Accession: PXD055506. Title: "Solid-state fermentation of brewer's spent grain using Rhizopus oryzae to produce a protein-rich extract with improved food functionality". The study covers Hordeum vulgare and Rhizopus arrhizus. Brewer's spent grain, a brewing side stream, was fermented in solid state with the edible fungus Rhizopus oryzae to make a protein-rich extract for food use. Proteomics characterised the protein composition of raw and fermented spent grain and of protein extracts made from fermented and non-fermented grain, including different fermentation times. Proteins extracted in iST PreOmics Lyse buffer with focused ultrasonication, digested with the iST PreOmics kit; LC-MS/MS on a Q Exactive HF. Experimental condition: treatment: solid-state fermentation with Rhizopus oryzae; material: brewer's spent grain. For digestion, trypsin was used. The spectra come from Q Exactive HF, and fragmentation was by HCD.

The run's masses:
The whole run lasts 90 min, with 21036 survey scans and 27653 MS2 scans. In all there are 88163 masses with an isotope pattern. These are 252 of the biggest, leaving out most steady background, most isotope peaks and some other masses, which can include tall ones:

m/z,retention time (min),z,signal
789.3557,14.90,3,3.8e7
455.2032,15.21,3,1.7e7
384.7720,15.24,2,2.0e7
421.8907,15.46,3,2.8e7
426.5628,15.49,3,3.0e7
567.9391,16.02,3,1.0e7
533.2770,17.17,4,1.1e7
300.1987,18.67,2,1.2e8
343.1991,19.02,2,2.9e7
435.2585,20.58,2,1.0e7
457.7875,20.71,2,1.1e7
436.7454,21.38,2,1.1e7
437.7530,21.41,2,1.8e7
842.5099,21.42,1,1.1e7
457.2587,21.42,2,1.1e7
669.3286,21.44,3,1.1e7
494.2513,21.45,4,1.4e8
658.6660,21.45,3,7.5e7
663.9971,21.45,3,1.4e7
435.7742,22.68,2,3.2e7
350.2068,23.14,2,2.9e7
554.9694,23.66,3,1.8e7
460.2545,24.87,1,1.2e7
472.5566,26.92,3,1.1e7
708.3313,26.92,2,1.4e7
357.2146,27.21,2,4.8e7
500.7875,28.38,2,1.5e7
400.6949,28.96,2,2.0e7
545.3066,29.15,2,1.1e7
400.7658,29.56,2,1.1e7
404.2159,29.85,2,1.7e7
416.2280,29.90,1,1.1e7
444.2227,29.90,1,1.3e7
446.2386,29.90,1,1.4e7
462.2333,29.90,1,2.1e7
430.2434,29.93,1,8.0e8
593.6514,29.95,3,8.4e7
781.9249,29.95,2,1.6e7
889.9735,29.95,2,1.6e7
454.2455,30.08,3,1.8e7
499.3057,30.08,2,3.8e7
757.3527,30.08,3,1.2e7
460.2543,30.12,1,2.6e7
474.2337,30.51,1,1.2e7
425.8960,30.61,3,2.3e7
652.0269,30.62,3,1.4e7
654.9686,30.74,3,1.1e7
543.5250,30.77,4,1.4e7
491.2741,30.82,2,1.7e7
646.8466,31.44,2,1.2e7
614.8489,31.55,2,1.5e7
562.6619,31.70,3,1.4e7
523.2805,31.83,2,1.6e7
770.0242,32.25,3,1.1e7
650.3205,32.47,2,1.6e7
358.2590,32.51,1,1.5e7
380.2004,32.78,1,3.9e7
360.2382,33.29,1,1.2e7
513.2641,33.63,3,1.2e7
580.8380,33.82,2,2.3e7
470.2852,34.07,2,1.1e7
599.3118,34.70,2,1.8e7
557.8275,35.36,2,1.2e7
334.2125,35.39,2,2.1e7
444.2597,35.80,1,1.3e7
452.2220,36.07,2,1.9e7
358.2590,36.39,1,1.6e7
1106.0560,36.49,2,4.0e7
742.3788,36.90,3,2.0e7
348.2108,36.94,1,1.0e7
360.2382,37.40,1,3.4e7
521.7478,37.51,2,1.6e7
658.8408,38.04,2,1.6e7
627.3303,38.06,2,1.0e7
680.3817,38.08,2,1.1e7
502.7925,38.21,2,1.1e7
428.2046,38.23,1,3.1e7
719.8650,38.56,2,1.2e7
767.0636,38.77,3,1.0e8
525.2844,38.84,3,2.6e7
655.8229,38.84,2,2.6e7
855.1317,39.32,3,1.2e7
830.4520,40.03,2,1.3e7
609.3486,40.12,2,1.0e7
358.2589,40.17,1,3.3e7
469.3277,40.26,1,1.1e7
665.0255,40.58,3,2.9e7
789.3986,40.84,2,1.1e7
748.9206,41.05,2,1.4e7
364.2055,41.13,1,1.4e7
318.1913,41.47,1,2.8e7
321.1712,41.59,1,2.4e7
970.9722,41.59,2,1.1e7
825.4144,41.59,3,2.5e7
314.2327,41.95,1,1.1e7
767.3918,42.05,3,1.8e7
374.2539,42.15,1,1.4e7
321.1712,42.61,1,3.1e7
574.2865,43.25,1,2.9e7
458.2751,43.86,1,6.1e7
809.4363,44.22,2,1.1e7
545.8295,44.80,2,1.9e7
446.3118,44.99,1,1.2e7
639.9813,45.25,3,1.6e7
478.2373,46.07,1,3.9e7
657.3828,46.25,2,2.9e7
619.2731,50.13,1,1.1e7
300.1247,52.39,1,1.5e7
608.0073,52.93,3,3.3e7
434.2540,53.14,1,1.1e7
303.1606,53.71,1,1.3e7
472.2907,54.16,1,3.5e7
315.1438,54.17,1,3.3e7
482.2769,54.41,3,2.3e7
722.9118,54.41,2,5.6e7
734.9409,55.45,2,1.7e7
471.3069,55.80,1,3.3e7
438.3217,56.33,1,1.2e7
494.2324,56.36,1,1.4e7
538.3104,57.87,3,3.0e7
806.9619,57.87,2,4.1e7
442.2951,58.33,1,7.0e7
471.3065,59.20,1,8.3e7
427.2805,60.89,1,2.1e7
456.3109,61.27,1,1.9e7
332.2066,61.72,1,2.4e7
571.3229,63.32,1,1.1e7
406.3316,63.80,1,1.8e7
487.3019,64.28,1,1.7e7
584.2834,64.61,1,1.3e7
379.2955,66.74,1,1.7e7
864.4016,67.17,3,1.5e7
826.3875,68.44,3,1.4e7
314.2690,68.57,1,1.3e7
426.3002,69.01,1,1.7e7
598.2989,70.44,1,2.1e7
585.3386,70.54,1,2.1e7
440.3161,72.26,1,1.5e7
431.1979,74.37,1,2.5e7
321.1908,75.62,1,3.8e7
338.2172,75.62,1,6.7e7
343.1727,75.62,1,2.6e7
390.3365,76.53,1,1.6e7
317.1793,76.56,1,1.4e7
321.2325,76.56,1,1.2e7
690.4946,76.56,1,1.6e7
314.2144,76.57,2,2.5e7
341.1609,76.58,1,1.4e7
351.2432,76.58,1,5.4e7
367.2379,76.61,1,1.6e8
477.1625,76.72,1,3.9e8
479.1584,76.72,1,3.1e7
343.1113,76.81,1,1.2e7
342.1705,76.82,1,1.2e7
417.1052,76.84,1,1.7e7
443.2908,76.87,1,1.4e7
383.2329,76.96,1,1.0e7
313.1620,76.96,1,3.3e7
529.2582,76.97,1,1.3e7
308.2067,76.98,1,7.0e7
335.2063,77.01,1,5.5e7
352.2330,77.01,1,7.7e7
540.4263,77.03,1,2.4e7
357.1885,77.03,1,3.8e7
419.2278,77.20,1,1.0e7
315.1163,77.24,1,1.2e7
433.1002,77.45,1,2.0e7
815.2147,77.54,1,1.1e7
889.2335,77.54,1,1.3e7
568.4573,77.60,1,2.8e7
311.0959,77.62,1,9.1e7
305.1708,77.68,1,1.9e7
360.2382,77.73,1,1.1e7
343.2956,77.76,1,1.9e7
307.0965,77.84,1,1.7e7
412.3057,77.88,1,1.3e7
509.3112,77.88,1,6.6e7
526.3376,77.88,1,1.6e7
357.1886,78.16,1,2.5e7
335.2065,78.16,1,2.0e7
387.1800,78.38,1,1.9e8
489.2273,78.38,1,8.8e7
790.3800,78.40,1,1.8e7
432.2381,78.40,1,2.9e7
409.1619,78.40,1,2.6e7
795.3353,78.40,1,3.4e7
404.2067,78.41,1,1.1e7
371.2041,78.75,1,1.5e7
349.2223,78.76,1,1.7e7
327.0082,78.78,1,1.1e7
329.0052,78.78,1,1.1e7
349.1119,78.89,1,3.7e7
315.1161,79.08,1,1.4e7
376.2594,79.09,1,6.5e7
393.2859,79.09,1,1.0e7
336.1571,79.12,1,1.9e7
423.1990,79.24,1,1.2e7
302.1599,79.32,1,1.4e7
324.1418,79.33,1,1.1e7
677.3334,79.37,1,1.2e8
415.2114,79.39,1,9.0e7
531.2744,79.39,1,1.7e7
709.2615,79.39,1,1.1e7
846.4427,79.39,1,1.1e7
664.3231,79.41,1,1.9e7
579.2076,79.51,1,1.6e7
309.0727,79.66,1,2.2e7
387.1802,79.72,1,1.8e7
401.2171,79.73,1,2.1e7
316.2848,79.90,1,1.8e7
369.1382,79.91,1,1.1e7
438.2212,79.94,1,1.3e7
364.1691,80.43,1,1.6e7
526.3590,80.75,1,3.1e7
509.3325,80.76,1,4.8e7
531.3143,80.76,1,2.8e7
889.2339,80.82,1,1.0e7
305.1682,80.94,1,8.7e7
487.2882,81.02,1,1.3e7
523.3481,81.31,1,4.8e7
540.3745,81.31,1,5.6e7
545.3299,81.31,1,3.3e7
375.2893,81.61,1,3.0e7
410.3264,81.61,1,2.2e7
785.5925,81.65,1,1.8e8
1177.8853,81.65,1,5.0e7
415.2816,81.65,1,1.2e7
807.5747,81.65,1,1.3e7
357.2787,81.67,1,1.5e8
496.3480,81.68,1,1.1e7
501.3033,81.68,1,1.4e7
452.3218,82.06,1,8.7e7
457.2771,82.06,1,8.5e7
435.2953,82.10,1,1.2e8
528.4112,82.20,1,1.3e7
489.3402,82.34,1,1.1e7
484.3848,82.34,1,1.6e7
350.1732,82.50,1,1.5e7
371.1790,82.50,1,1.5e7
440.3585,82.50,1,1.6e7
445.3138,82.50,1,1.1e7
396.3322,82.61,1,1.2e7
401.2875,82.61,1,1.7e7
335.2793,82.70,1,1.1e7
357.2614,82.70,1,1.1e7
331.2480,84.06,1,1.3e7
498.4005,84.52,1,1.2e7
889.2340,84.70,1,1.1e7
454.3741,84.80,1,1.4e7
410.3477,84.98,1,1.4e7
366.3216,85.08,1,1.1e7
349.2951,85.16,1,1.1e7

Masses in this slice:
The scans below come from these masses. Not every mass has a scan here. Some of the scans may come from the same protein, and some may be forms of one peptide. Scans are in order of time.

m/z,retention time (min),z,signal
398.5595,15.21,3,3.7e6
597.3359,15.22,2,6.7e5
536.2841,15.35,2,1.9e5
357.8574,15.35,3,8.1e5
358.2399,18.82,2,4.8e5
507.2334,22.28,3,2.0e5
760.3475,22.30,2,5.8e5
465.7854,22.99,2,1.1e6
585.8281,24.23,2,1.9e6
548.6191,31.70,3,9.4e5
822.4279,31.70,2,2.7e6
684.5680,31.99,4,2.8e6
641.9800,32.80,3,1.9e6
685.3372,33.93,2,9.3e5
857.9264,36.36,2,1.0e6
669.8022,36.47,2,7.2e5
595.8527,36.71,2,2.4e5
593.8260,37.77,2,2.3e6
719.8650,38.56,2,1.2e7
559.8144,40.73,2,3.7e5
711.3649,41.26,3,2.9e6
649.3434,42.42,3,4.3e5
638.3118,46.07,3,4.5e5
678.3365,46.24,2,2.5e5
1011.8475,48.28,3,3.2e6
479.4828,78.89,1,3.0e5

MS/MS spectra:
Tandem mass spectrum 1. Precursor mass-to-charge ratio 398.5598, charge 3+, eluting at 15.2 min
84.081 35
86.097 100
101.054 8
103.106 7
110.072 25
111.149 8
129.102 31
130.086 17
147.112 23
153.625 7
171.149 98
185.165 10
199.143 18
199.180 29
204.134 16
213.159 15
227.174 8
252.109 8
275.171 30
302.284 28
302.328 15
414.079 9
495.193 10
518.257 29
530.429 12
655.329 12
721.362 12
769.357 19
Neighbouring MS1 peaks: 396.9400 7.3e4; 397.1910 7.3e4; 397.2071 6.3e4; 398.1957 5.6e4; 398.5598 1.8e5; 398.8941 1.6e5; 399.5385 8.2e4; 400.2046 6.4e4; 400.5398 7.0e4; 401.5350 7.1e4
Peptide: VVLINHGADAGK - 99%
From: CID domain-containing protein (G6F51_011383, A0A9P6XZP1)
Peak labels:
84.081 35 K-NH3 immonium
86.097 100 L/I immonium
101.054 8 unknown
103.106 7 unknown
110.072 25 H immonium
111.149 8 unknown
129.102 31 y1-H2O
130.086 17 y1-NH3
147.112 23 y1
153.625 7 unknown
171.149 98 a2
185.165 10 int VL-CO
199.143 18 b2
199.180 29 int LI-CO
204.134 16 y2
213.159 15 int VL
227.174 8 int LI
252.109 8 int NH
275.171 30 y3
302.284 28 unknown
302.328 15 unknown
414.079 9 unknown
495.193 10 unknown
518.257 29 y6
530.429 12 unknown
655.329 12 unknown
721.362 12 unknown
769.357 19 y8

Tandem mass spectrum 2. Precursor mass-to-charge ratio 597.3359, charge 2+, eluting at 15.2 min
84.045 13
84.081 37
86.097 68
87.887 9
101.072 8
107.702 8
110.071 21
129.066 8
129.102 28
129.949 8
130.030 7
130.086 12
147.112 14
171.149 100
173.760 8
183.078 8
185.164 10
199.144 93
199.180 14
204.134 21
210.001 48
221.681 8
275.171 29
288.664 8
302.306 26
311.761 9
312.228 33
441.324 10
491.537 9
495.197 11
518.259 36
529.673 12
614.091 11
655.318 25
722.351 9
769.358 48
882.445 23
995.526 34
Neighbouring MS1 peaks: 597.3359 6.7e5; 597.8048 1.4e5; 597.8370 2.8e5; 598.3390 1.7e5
The same neutral mass as scan 1, at another charge and at about the same time. The peaks in common include that scan's b2, y1, y2, y3, y6 and y8.
Peptide: VVLINHGADAGK - 99%
From: CID domain-containing protein (G6F51_011383, A0A9P6XZP1)
Peak labels:
84.045 13 unknown
84.081 37 K-NH3 immonium
86.097 68 L/I immonium
87.887 9 unknown
101.072 8 int GA-CO
107.702 8 unknown
110.071 21 H immonium
129.066 8 int GA
129.102 28 y1-H2O
129.949 8 unknown
130.030 7 unknown
130.086 12 y1-NH3
147.112 14 y1
171.149 100 a2
173.760 8 unknown
183.078 8 unknown
185.164 10 unknown
199.144 93 b2
199.180 14 unknown
204.134 21 y2
210.001 48 unknown
221.681 8 unknown
275.171 29 y3
288.664 8 unknown
302.306 26 unknown
311.761 9 unknown
312.228 33 b3
441.324 10 unknown
491.537 9 unknown
495.197 11 unknown
518.259 36 y6
529.673 12 unknown
614.091 11 unknown
655.318 25 y7
722.351 9 unknown
769.358 48 y8
882.445 23 y9
995.526 34 y10

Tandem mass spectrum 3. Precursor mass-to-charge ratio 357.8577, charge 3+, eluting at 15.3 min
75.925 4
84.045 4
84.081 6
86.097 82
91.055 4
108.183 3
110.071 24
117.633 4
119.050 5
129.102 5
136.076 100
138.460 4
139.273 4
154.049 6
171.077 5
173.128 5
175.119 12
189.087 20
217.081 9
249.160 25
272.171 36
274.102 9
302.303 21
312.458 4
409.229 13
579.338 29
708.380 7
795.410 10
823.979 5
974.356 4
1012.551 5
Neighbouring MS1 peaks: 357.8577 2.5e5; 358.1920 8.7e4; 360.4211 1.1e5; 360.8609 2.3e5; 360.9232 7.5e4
Peptide: YISEGLHPR - 99%
From: T-complex protein 1 subunit zeta (G6F64_005693, A0A9P6XAQ3)
Peak labels:
75.925 4 unknown
84.045 4 E-H2O immonium
84.081 6 unknown
86.097 82 L/I immonium
91.055 4 unknown
108.183 3 unknown
110.071 24 H immonium
117.633 4 unknown
119.050 5 unknown
129.102 5 unknown
136.076 100 Y immonium
138.460 4 unknown
139.273 4 unknown
154.049 6 unknown
171.077 5 unknown
173.128 5 unknown
175.119 12 y1
189.087 20 int SE-CO
217.081 9 int SE
249.160 25 a2
272.171 36 y2
274.102 9 int SEG
302.303 21 unknown
312.458 4 unknown
409.229 13 y3
579.338 29 y5
708.380 7 y6
795.410 10 y7
823.979 5 unknown
974.356 4 unknown
1012.551 5 unknown

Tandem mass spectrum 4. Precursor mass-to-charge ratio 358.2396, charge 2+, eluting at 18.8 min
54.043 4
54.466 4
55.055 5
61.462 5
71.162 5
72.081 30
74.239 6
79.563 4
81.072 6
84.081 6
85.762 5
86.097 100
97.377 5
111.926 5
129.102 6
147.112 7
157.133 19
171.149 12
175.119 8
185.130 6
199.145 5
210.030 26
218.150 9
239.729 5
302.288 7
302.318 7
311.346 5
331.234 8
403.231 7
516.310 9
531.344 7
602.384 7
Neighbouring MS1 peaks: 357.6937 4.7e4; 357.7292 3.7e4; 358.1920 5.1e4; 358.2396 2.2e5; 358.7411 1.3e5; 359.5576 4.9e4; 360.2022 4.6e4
Peptide: not identified

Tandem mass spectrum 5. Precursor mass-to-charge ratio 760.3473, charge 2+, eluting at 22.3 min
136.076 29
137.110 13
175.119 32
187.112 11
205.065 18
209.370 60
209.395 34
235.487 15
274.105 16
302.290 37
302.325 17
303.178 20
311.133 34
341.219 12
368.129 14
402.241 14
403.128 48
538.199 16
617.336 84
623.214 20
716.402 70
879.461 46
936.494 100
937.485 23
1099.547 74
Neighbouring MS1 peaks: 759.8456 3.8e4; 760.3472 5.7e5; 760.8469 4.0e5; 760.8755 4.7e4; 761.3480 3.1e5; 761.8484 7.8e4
Peptide: ESGM[Oxidation]YGYVSQVQR - 99%
From: Isocitrate lyase (G6F51_004119, A0A9P7CDR4)
Peak labels:
136.076 29 Y immonium
137.110 13 unknown
175.119 32 y1
187.112 11 unknown
205.065 18 int GM[Oxidation]
209.370 60 unknown
209.395 34 unknown
235.487 15 unknown
274.105 16 b3
302.290 37 unknown
302.325 17 unknown
303.178 20 y2
311.133 34 unknown
341.219 12 unknown
368.129 14 int GM[Oxidation]Y
402.241 14 y3
403.128 48 b4-H2O
538.199 16 unknown
617.336 84 y5
623.214 20 b6-H2O
716.402 70 y6
879.461 46 y7
936.494 100 y8
937.485 23 unknown
1099.547 74 y9

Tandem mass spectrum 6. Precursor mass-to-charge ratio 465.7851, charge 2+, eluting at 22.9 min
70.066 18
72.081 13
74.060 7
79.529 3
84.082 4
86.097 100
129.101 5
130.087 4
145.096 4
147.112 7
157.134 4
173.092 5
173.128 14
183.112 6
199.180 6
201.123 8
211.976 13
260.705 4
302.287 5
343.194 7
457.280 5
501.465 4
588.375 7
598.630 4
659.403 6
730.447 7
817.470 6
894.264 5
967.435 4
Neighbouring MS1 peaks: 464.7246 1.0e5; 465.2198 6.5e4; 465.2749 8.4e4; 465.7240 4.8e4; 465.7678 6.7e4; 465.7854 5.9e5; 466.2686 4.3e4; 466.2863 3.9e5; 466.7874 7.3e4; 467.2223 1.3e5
Peptide: LSAALQSLK - 90%
From: Nascent polypeptide-associated complex subunit beta (G6F51_003368, A0A9P7CE92)
Peak labels:
70.066 18 unknown
72.081 13 unknown
74.060 7 unknown
79.529 3 unknown
84.082 4 K-NH3 immonium
86.097 100 L/I immonium
129.101 5 y1-H2O
130.087 4 y1-NH3
145.096 4 unknown
147.112 7 y1
157.134 4 unknown
173.092 5 unknown
173.128 14 a2
183.112 6 b2-H2O
199.180 6 unknown
201.123 8 b2
211.976 13 unknown
260.705 4 unknown
302.287 5 unknown
343.194 7 b4
457.280 5 y4-H2O
501.465 4 unknown
588.375 7 y5
598.630 4 unknown
659.403 6 y6
730.447 7 y7
817.470 6 y8
894.264 5 unknown
967.435 4 unknown

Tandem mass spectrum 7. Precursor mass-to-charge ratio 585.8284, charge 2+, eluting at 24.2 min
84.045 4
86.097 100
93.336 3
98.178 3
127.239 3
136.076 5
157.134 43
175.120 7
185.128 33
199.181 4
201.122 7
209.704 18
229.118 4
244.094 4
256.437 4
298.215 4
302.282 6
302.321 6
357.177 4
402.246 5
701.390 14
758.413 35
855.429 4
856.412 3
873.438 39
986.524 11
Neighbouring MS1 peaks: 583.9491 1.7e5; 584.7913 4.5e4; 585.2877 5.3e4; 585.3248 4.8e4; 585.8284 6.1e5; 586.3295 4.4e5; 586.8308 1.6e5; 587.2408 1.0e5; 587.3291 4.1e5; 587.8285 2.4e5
Peptide: ALIDGPTTGVAR - 99%
From: CID domain-containing protein (G6F51_011383, A0A9P6XZP1)
Peak labels:
84.045 4 unknown
86.097 100 L/I immonium
93.336 3 unknown
98.178 3 unknown
127.239 3 unknown
136.076 5 unknown
157.134 43 a2
175.120 7 y1
185.128 33 b2
199.181 4 unknown
201.122 7 int ID-CO
209.704 18 unknown
229.118 4 int ID
244.094 4 unknown
256.437 4 unknown
298.215 4 b3
302.282 6 unknown
302.321 6 unknown
357.177 4 int GPTT
402.246 5 y4
701.390 14 y7
758.413 35 y8
855.429 4 y9-H2O
856.412 3 y9-NH3
873.438 39 y9
986.524 11 y10

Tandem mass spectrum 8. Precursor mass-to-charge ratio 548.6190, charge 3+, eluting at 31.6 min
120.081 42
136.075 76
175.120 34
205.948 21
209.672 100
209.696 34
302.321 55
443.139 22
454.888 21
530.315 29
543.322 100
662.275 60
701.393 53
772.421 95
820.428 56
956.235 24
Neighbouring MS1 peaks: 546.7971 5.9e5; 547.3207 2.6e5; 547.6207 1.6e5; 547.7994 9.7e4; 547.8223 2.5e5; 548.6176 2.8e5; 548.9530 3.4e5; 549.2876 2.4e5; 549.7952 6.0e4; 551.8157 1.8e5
Peptide: M[Oxidation]LGETNPLASAPGTIR - 90%
From: Nucleoside diphosphate kinase (G6F51_005874, A0A9P7CB84)
Peak labels:
120.081 42 unknown
136.075 76 unknown
175.120 34 y1
205.948 21 unknown
209.672 100 unknown
209.696 34 unknown
302.321 55 unknown
443.139 22 unknown
454.888 21 unknown
530.315 29 unknown
543.322 100 y5
662.275 60 b6
701.393 53 y7
772.421 95 y8
820.428 56 unknown
956.235 24 unknown

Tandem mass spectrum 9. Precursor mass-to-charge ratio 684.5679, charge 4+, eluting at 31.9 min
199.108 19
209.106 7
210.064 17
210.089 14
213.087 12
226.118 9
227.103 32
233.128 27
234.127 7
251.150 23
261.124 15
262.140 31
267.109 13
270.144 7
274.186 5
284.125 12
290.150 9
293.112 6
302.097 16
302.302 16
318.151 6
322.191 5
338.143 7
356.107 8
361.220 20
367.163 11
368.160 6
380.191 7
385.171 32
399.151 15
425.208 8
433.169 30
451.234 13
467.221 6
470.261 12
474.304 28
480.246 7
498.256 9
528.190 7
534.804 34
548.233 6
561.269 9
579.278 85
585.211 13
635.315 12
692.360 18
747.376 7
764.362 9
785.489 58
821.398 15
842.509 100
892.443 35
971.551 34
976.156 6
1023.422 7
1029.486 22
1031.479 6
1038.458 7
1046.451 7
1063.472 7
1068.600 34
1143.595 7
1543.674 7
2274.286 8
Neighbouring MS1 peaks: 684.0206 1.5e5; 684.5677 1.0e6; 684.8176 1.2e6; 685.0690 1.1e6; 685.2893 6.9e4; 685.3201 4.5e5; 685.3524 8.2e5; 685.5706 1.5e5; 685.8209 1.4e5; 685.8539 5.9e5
Peptide: YPATDIHETSEGYELHAELPGYDK - 90%
From: SHSP domain-containing protein (G6F51_006439, A0A9P7CAK8)
Peak labels:
199.108 19 unknown
209.106 7 unknown
210.064 17 unknown
210.089 14 unknown
213.087 12 unknown
226.118 9 unknown
227.103 32 unknown
233.128 27 a2
234.127 7 unknown
251.150 23 unknown
261.124 15 b2
262.140 31 y2
267.109 13 unknown
270.144 7 int PAT
274.186 5 unknown
284.125 12 unknown
290.150 9 unknown
293.112 6 unknown
302.097 16 unknown
302.302 16 unknown
318.151 6 unknown
322.191 5 unknown
338.143 7 int HAE
356.107 8 unknown
361.220 20 unknown
367.163 11 unknown
368.160 6 unknown
380.191 7 int IHE
385.171 32 int PATD
399.151 15 unknown
425.208 8 y3
433.169 30 int PGYD
451.234 13 unknown
467.221 6 int TDIH
470.261 12 unknown
474.304 28 unknown
480.246 7 unknown
498.256 9 int PATDI
528.190 7 unknown
534.804 34 unknown
548.233 6 b5
561.269 9 y5-H2O
579.278 85 y5
585.211 13 unknown
635.315 12 int PATDIH
692.360 18 y6
747.376 7 unknown
764.362 9 unknown
785.489 58 unknown
821.398 15 y7
842.509 100 unknown
892.443 35 y8
971.551 34 unknown
976.156 6 unknown
1023.422 7 unknown
1029.486 22 y9
1031.479 6 unknown
1038.458 7 unknown
1046.451 7 unknown
1063.472 7 unknown
1068.600 34 unknown
1143.595 7 unknown
1543.674 7 unknown
2274.286 8 unknown

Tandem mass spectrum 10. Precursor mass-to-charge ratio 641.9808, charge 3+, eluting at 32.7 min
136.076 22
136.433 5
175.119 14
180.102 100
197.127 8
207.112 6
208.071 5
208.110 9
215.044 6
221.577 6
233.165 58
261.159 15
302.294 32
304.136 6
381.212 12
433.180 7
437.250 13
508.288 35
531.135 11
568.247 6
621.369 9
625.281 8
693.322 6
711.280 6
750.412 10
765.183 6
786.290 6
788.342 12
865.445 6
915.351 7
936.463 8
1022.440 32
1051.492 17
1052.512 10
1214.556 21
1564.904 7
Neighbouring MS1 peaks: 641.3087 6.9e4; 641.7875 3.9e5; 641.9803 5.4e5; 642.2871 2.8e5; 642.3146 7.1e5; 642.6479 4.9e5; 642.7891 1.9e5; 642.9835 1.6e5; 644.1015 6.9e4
Peptide: FLQPSHYDADEIAYVR - 99%
From: Cupin type-1 domain-containing protein (LOC123452650, A0A8I7BA12, Hordeum vulgare)
Peak labels:
136.076 22 Y immonium
136.433 5 unknown
175.119 14 y1
180.102 100 unknown
197.127 8 unknown
207.112 6 unknown
208.071 5 unknown
208.110 9 unknown
215.044 6 unknown
221.577 6 unknown
233.165 58 a2
261.159 15 b2
302.294 32 unknown
304.136 6 unknown
381.212 12 unknown
433.180 7 unknown
437.250 13 y3
508.288 35 y4
531.135 11 unknown
568.247 6 unknown
621.369 9 y5
625.281 8 unknown
693.322 6 b6-NH3
711.280 6 unknown
750.412 10 y6
765.183 6 unknown
786.290 6 unknown
788.342 12 unknown
865.445 6 y7
915.351 7 unknown
936.463 8 y8
1022.440 32 unknown
1051.492 17 y9
1052.512 10 unknown
1214.556 21 y10
1564.904 7 unknown

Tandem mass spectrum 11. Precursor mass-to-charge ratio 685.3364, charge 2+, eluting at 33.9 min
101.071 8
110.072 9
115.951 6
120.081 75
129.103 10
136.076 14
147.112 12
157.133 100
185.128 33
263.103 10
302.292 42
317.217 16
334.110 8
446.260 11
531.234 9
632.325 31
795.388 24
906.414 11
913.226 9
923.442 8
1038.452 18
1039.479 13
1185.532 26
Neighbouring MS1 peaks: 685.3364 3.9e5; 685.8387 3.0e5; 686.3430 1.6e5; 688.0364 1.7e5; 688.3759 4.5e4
Peptide: AIFDQYGEEGLK - 99%
From: J domain-containing protein (G6F64_004377, A0A9P6XCL3)
Peak labels:
101.071 8 Q immonium
110.072 9 unknown
115.951 6 unknown
120.081 75 F immonium
129.103 10 y1-H2O
136.076 14 Y immonium
147.112 12 y1
157.133 100 a2
185.128 33 b2
263.103 10 int FD
302.292 42 unknown
317.217 16 y3
334.110 8 unknown
446.260 11 y4
531.234 9 unknown
632.325 31 y6
795.388 24 y7
906.414 11 unknown
913.226 9 unknown
923.442 8 y8
1038.452 18 unknown
1039.479 13 unknown
1185.532 26 y10

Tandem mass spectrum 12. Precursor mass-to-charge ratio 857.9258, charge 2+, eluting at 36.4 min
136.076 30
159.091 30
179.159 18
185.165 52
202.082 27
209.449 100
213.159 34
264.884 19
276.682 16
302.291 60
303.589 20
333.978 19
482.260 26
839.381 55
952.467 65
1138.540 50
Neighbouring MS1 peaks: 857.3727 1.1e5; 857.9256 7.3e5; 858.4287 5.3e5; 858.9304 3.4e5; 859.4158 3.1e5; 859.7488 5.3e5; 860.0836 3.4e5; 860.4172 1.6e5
Peptide: VLNSYWINQDATYK - 90%
From: Ribosomal protein L15 (G6F64_009598, A0A9P7BP64)
Peak labels:
136.076 30 Y immonium
159.091 30 W immonium
179.159 18 unknown
185.165 52 a2
202.082 27 int NS
209.449 100 unknown
213.159 34 b2
264.884 19 unknown
276.682 16 unknown
302.291 60 unknown
303.589 20 unknown
333.978 19 unknown
482.260 26 y4
839.381 55 y7
952.467 65 y8
1138.540 50 y9

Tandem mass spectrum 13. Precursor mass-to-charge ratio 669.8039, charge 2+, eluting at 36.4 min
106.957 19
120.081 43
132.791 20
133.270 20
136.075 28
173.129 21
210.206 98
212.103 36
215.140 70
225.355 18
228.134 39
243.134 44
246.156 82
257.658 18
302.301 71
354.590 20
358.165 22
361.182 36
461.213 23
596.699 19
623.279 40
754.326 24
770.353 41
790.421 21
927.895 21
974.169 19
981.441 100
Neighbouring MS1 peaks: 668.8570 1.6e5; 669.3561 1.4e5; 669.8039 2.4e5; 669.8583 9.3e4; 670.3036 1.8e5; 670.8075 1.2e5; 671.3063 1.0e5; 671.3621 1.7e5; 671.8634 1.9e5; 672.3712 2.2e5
Peptide: LEDPNFFDDAR - 99%
From: SHSP domain-containing protein (G6F51_006439, A0A9P7CAK8)
Peak labels:
106.957 19 unknown
120.081 43 F immonium
132.791 20 unknown
133.270 20 unknown
136.075 28 unknown
173.129 21 unknown
210.206 98 unknown
212.103 36 int PN
215.140 70 a2
225.355 18 unknown
228.134 39 unknown
243.134 44 b2
246.156 82 y2
257.658 18 unknown
302.301 71 unknown
354.590 20 unknown
358.165 22 b3
361.182 36 y3
461.213 23 unknown
596.699 19 unknown
623.279 40 y5
754.326 24 unknown
770.353 41 y6
790.421 21 unknown
927.895 21 unknown
974.169 19 unknown
981.441 100 y8

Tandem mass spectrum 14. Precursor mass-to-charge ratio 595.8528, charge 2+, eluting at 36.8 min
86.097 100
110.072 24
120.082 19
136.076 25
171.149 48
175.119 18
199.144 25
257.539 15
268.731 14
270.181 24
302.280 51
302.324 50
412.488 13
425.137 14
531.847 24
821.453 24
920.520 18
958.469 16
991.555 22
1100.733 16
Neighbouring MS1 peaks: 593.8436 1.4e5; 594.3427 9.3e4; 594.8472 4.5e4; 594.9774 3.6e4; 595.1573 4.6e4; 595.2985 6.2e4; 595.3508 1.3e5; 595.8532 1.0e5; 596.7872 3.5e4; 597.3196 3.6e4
Peptide: VVAVGTIFVER via the M+1 peak - 85%
From: Glucosamine 6-phosphate N-acetyltransferase (G6F51_008748, A0A9P6Y5V3)
Peak labels:
86.097 100 L/I immonium
110.072 24 unknown
120.082 19 F immonium
136.076 25 unknown
171.149 48 a2
175.119 18 y1
199.144 25 b2
257.539 15 unknown
268.731 14 unknown
270.181 24 b3
302.280 51 unknown
302.324 50 unknown
412.488 13 unknown
425.137 14 unknown
531.847 24 unknown
821.453 24 y7
920.520 18 y8
958.469 16 unknown
991.555 22 y9
1100.733 16 unknown

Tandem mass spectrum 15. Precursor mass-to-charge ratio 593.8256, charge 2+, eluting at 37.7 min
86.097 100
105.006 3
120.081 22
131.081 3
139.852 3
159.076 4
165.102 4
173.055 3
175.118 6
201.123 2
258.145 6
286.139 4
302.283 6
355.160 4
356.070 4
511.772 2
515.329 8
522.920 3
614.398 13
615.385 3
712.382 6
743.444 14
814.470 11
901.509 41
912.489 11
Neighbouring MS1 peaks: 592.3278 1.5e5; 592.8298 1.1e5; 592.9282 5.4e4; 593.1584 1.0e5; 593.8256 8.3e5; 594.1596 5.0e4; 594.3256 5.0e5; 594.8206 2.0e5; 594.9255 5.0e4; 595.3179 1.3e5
Peptide: DGISAEVINLR - 99%
From: Pyruvate dehydrogenase E1 component subunit beta (G6F51_001015, A0A9P6YMY1)
Peak labels:
86.097 100 L/I immonium
105.006 3 unknown
120.081 22 unknown
131.081 3 int SA-CO
139.852 3 unknown
159.076 4 int SA
165.102 4 unknown
173.055 3 b2
175.118 6 y1
201.123 2 int IS
258.145 6 a3
286.139 4 b3
302.283 6 unknown
355.160 4 b4-H2O
356.070 4 unknown
511.772 2 unknown
515.329 8 y4
522.920 3 unknown
614.398 13 y5
615.385 3 unknown
712.382 6 unknown
743.444 14 y6
814.470 11 y7
901.509 41 y8
912.489 11 unknown

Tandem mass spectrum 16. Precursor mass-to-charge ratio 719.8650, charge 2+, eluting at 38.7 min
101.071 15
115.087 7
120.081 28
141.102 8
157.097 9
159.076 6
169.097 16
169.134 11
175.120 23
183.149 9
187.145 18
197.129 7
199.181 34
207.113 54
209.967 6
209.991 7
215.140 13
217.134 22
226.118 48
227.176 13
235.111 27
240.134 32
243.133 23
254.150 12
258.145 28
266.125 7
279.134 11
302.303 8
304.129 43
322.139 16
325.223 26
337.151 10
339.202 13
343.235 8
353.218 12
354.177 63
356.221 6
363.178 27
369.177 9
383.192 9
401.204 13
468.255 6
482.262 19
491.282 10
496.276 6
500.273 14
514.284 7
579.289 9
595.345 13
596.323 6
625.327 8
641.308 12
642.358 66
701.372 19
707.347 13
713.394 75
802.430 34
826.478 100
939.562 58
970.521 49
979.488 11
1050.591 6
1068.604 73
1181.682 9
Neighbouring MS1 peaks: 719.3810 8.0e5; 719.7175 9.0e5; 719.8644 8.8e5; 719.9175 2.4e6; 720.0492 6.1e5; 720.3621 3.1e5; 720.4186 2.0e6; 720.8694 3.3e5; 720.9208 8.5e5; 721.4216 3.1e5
Peptide: SFSFPAPVDSSGIK - 75%
From: SHSP domain-containing protein (G6F51_006439, A0A9P7CAK8), if the peptide is right
Peak labels:
101.071 15 unknown
115.087 7 unknown
120.081 28 F immonium
141.102 8 unknown
157.097 9 unknown
159.076 6 unknown
169.097 16 unknown
169.134 11 unknown
175.120 23 unknown
183.149 9 unknown
187.145 18 unknown
197.129 7 unknown
199.181 34 unknown
207.113 54 a2
209.967 6 unknown
209.991 7 unknown
215.140 13 unknown
217.134 22 unknown
226.118 48 unknown
227.176 13 unknown
235.111 27 b2
240.134 32 unknown
243.133 23 unknown
254.150 12 unknown
258.145 28 unknown
266.125 7 unknown
279.134 11 unknown
302.303 8 unknown
304.129 43 b3-H2O
322.139 16 b3
325.223 26 unknown
337.151 10 unknown
339.202 13 unknown
343.235 8 unknown
353.218 12 unknown
354.177 63 unknown
356.221 6 unknown
363.178 27 unknown
369.177 9 unknown
383.192 9 unknown
401.204 13 unknown
468.255 6 unknown
482.262 19 unknown
491.282 10 y5
496.276 6 unknown
500.273 14 unknown
514.284 7 unknown
579.289 9 unknown
595.345 13 unknown
596.323 6 unknown
625.327 8 unknown
641.308 12 unknown
642.358 66 unknown
701.372 19 unknown
707.347 13 unknown
713.394 75 unknown
802.430 34 y8
826.478 100 unknown
939.562 58 unknown
970.521 49 y10
979.488 11 unknown
1050.591 6 unknown
1068.604 73 unknown
1181.682 9 unknown

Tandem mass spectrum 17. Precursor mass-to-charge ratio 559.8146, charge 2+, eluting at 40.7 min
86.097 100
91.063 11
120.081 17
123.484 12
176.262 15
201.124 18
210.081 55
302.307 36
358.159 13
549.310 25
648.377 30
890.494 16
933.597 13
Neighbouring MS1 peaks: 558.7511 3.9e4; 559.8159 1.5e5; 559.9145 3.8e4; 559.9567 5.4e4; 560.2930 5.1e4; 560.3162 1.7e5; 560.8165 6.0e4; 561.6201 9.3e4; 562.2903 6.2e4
Peptide: IDELVIFNR - 99%
From: Clp R domain-containing protein (G6F51_006923, A0A9P7CAJ8)
Peak labels:
86.097 100 L/I immonium
91.063 11 unknown
120.081 17 F immonium
123.484 12 unknown
176.262 15 unknown
201.124 18 a2
210.081 55 unknown
302.307 36 unknown
358.159 13 b3
549.310 25 y4
648.377 30 y5
890.494 16 y7
933.597 13 unknown

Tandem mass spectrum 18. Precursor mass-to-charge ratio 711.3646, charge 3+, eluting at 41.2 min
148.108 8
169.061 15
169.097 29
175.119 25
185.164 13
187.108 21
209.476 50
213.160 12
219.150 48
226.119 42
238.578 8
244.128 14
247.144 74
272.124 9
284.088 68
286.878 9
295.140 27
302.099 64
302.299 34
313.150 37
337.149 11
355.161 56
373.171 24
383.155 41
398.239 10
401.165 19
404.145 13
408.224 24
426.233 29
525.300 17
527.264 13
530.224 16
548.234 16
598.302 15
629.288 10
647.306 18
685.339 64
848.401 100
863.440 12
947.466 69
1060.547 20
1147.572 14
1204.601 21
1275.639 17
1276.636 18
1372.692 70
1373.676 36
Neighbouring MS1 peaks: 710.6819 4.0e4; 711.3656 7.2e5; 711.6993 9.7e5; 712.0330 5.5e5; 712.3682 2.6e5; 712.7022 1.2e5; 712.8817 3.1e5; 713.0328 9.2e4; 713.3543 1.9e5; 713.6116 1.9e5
Peptide: EGDVFVIPAGSIVYSANTHR - 99%
From: Cupin type-1 domain-containing protein (LOC123452650, A0A8I7BA12, Hordeum vulgare)
Peak labels:
148.108 8 unknown
169.061 15 b2-H2O
169.097 29 int PA
175.119 25 y1
185.164 13 int VI-CO
187.108 21 unknown
209.476 50 unknown
213.160 12 int VI
219.150 48 int VF-CO
226.119 42 int PAG
238.578 8 unknown
244.128 14 unknown
247.144 74 int VF
272.124 9 int GDV
284.088 68 b3-H2O
286.878 9 unknown
295.140 27 unknown
302.099 64 b3
302.299 34 unknown
313.150 37 int PAGS
337.149 11 unknown
355.161 56 unknown
373.171 24 a4
383.155 41 b4-H2O
398.239 10 unknown
401.165 19 b4
404.145 13 unknown
408.224 24 unknown
426.233 29 int PAGSI
525.300 17 int PAGSIV
527.264 13 y4
530.224 16 b5-H2O
548.234 16 b5
598.302 15 y5
629.288 10 b6-H2O
647.306 18 b6
685.339 64 y6
848.401 100 y7
863.440 12 unknown
947.466 69 y8
1060.547 20 y9
1147.572 14 y10
1204.601 21 y11
1275.639 17 y12
1276.636 18 y12 13C
1372.692 70 y13
1373.676 36 unknown

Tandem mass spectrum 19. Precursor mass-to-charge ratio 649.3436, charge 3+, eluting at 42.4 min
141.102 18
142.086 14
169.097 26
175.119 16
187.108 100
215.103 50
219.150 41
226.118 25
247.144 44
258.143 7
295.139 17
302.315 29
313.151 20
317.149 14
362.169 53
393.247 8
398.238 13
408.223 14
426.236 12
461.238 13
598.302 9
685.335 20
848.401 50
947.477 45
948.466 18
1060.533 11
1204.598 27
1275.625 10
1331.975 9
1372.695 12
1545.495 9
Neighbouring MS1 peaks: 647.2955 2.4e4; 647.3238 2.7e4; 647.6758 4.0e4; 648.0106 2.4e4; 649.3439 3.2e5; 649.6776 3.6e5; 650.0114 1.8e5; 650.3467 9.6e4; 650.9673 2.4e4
Relative to scan 18, the neutral mass is about 186.06 Da lighter. The peaks in common include scan 18's y5, y6, y7, y8, y9, y11, y12 and y13. Moved by the same mass: that scan's b4 to 215.10 (b2 here), b5 to 362.17 (b3 here), b6 to 461.24 (b4 here).
Peptide: DVFVIPAGSIVYSANTHR - 99%
From: Cupin type-1 domain-containing protein (LOC123452650, A0A8I7BA12, Hordeum vulgare)
Peak labels:
141.102 18 int PA-CO
142.086 14 unknown
169.097 26 int PA
175.119 16 y1
187.108 100 a2
215.103 50 b2
219.150 41 int VF-CO
226.118 25 int PAG
247.144 44 int VF
258.143 7 int GSI
295.139 17 unknown
302.315 29 unknown
313.151 20 int PAGS
317.149 14 unknown
362.169 53 b3
393.247 8 unknown
398.238 13 unknown
408.223 14 unknown
426.236 12 int PAGSI
461.238 13 b4
598.302 9 y5
685.335 20 y6
848.401 50 y7
947.477 45 y8
948.466 18 unknown
1060.533 11 y9
1204.598 27 y11
1275.625 10 y12
1331.975 9 unknown
1372.695 12 y13
1545.495 9 unknown

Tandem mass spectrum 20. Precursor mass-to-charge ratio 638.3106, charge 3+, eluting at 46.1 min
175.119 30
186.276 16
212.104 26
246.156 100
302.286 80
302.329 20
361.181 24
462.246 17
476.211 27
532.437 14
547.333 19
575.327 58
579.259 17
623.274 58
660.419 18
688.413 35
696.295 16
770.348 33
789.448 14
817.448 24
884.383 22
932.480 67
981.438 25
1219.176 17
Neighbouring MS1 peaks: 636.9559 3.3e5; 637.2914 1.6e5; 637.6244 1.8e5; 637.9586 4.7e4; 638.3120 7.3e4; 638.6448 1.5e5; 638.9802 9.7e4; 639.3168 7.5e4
Against scan 13, the neutral mass is about 574.32 Da heavier. The peaks in common include that scan's y2, y3, y5, y6 and y8. Moved by the same mass: that scan's b2 to 817.45 (b7 here), b3 to 932.48 (b8 here).
Peptide: RAFSLLEDPNFFDDAR - 99%
From: SHSP domain-containing protein (G6F51_006439, A0A9P7CAK8)
Peak labels:
175.119 30 y1
186.276 16 unknown
212.104 26 int PN
246.156 100 y2
302.286 80 unknown
302.329 20 unknown
361.181 24 y3
462.246 17 b4
476.211 27 y4
532.437 14 unknown
547.333 19 a5
575.327 58 b5
579.259 17 unknown
623.274 58 y5
660.419 18 a6
688.413 35 b6
696.295 16 unknown
770.348 33 y6
789.448 14 unknown
817.448 24 b7
884.383 22 y7
932.480 67 b8
981.438 25 y8
1219.176 17 unknown

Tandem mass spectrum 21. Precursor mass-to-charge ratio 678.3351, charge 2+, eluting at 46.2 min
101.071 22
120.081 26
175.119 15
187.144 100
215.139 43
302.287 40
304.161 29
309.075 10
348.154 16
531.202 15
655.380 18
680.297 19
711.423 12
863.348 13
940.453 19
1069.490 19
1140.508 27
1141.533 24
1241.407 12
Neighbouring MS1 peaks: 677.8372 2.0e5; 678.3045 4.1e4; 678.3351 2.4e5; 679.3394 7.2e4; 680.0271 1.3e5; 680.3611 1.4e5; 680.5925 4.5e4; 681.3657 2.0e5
Peptide: TLAEFLFNDER via the M+1 peak - 99%
From: Clp R domain-containing protein (G6F51_006923, A0A9P7CAJ8)
Peak labels:
101.071 22 unknown
120.081 26 F immonium
175.119 15 y1
187.144 100 a2
215.139 43 b2
302.287 40 unknown
304.161 29 y2
309.075 10 unknown
348.154 16 int AEF
531.202 15 unknown
655.380 18 unknown
680.297 19 y5
711.423 12 unknown
863.348 13 unknown
940.453 19 y7
1069.490 19 y8
1140.508 27 unknown
1141.533 24 unknown
1241.407 12 unknown

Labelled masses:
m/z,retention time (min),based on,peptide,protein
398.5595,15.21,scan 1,VVLINHGADAGK,CID domain-containing protein (A0A9P6XZP1)
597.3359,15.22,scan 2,VVLINHGADAGK,CID domain-containing protein (A0A9P6XZP1)
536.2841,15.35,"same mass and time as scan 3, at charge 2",YISEGLHPR,T-complex protein 1 subunit zeta (A0A9P6XAQ3)
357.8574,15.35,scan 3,YISEGLHPR,T-complex protein 1 subunit zeta (A0A9P6XAQ3)
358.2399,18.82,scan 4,unlabelled,-
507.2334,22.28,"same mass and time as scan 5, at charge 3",ESGM[Oxidation]YGYVSQVQR,Isocitrate lyase (A0A9P7CDR4)
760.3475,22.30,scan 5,ESGM[Oxidation]YGYVSQVQR,Isocitrate lyase (A0A9P7CDR4)
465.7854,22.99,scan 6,LSAALQSLK,Nascent polypeptide-associated complex subunit beta (A0A9P7CE92)
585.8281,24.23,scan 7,ALIDGPTTGVAR,CID domain-containing protein (A0A9P6XZP1)
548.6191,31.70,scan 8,M[Oxidation]LGETNPLASAPGTIR,Nucleoside diphosphate kinase (A0A9P7CB84)
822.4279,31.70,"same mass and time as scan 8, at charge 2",M[Oxidation]LGETNPLASAPGTIR,Nucleoside diphosphate kinase (A0A9P7CB84)
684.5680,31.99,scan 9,YPATDIHETSEGYELHAELPGYDK,SHSP domain-containing protein (A0A9P7CAK8)
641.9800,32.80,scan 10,FLQPSHYDADEIAYVR,Cupin type-1 domain-containing protein (A0A8I7BA12)
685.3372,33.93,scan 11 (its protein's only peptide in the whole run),AIFDQYGEEGLK,J domain-containing protein (A0A9P6XCL3) (rests on one peptide)
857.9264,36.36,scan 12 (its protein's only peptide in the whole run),VLNSYWINQDATYK,Ribosomal protein L15 (A0A9P7BP64) (rests on one peptide)
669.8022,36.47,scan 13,LEDPNFFDDAR,SHSP domain-containing protein (A0A9P7CAK8)
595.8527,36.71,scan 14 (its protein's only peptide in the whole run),VVAVGTIFVER via the M+1 peak,Glucosamine 6-phosphate N-acetyltransferase (A0A9P6Y5V3) (rests on one peptide)
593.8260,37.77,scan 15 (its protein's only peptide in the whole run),DGISAEVINLR,Pyruvate dehydrogenase E1 component subunit beta (A0A9P6YMY1) (rests on one peptide)
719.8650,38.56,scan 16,SFSFPAPVDSSGIK (uncertain),"SHSP domain-containing protein (A0A9P7CAK8), if the peptide is right"
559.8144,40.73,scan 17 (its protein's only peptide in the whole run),IDELVIFNR,Clp R domain-containing protein (A0A9P7CAJ8) (rests on one peptide)
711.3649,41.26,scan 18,EGDVFVIPAGSIVYSANTHR,Cupin type-1 domain-containing protein (A0A8I7BA12)
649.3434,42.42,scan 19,DVFVIPAGSIVYSANTHR,Cupin type-1 domain-containing protein (A0A8I7BA12)
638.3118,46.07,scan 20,RAFSLLEDPNFFDDAR,SHSP domain-containing protein (A0A9P7CAK8)
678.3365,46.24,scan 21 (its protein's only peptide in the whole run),TLAEFLFNDER via the M+1 peak,Clp R domain-containing protein (A0A9P7CAJ8) (rests on one peptide)
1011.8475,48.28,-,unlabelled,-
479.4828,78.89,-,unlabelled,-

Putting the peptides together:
- Scans 1, 2 and 7: 2 peptides of CID domain-containing protein (G6F51_011383, A0A9P6XZP1). These scans cover residues 436-447 and 460-471 of its 558 residues.
- Scans 9, 13 and 20: 3 peptides of SHSP domain-containing protein (G6F51_006439, A0A9P7CAK8). These scans cover residues 17-32 and 47-70 of its 172 residues. Scan 16 may belong here too.
- Scans 10, 18 and 19: 3 peptides of Cupin type-1 domain-containing protein (LOC123452650, A0A8I7BA12, Hordeum vulgare). These scans cover residues 123-138 and 159-178 of its 502 residues.
- Scans 17 and 21: 2 peptides of Clp R domain-containing protein (G6F51_006923, A0A9P7CAJ8). These scans cover residues 971-981 and 1110-1118 of its 1235 residues.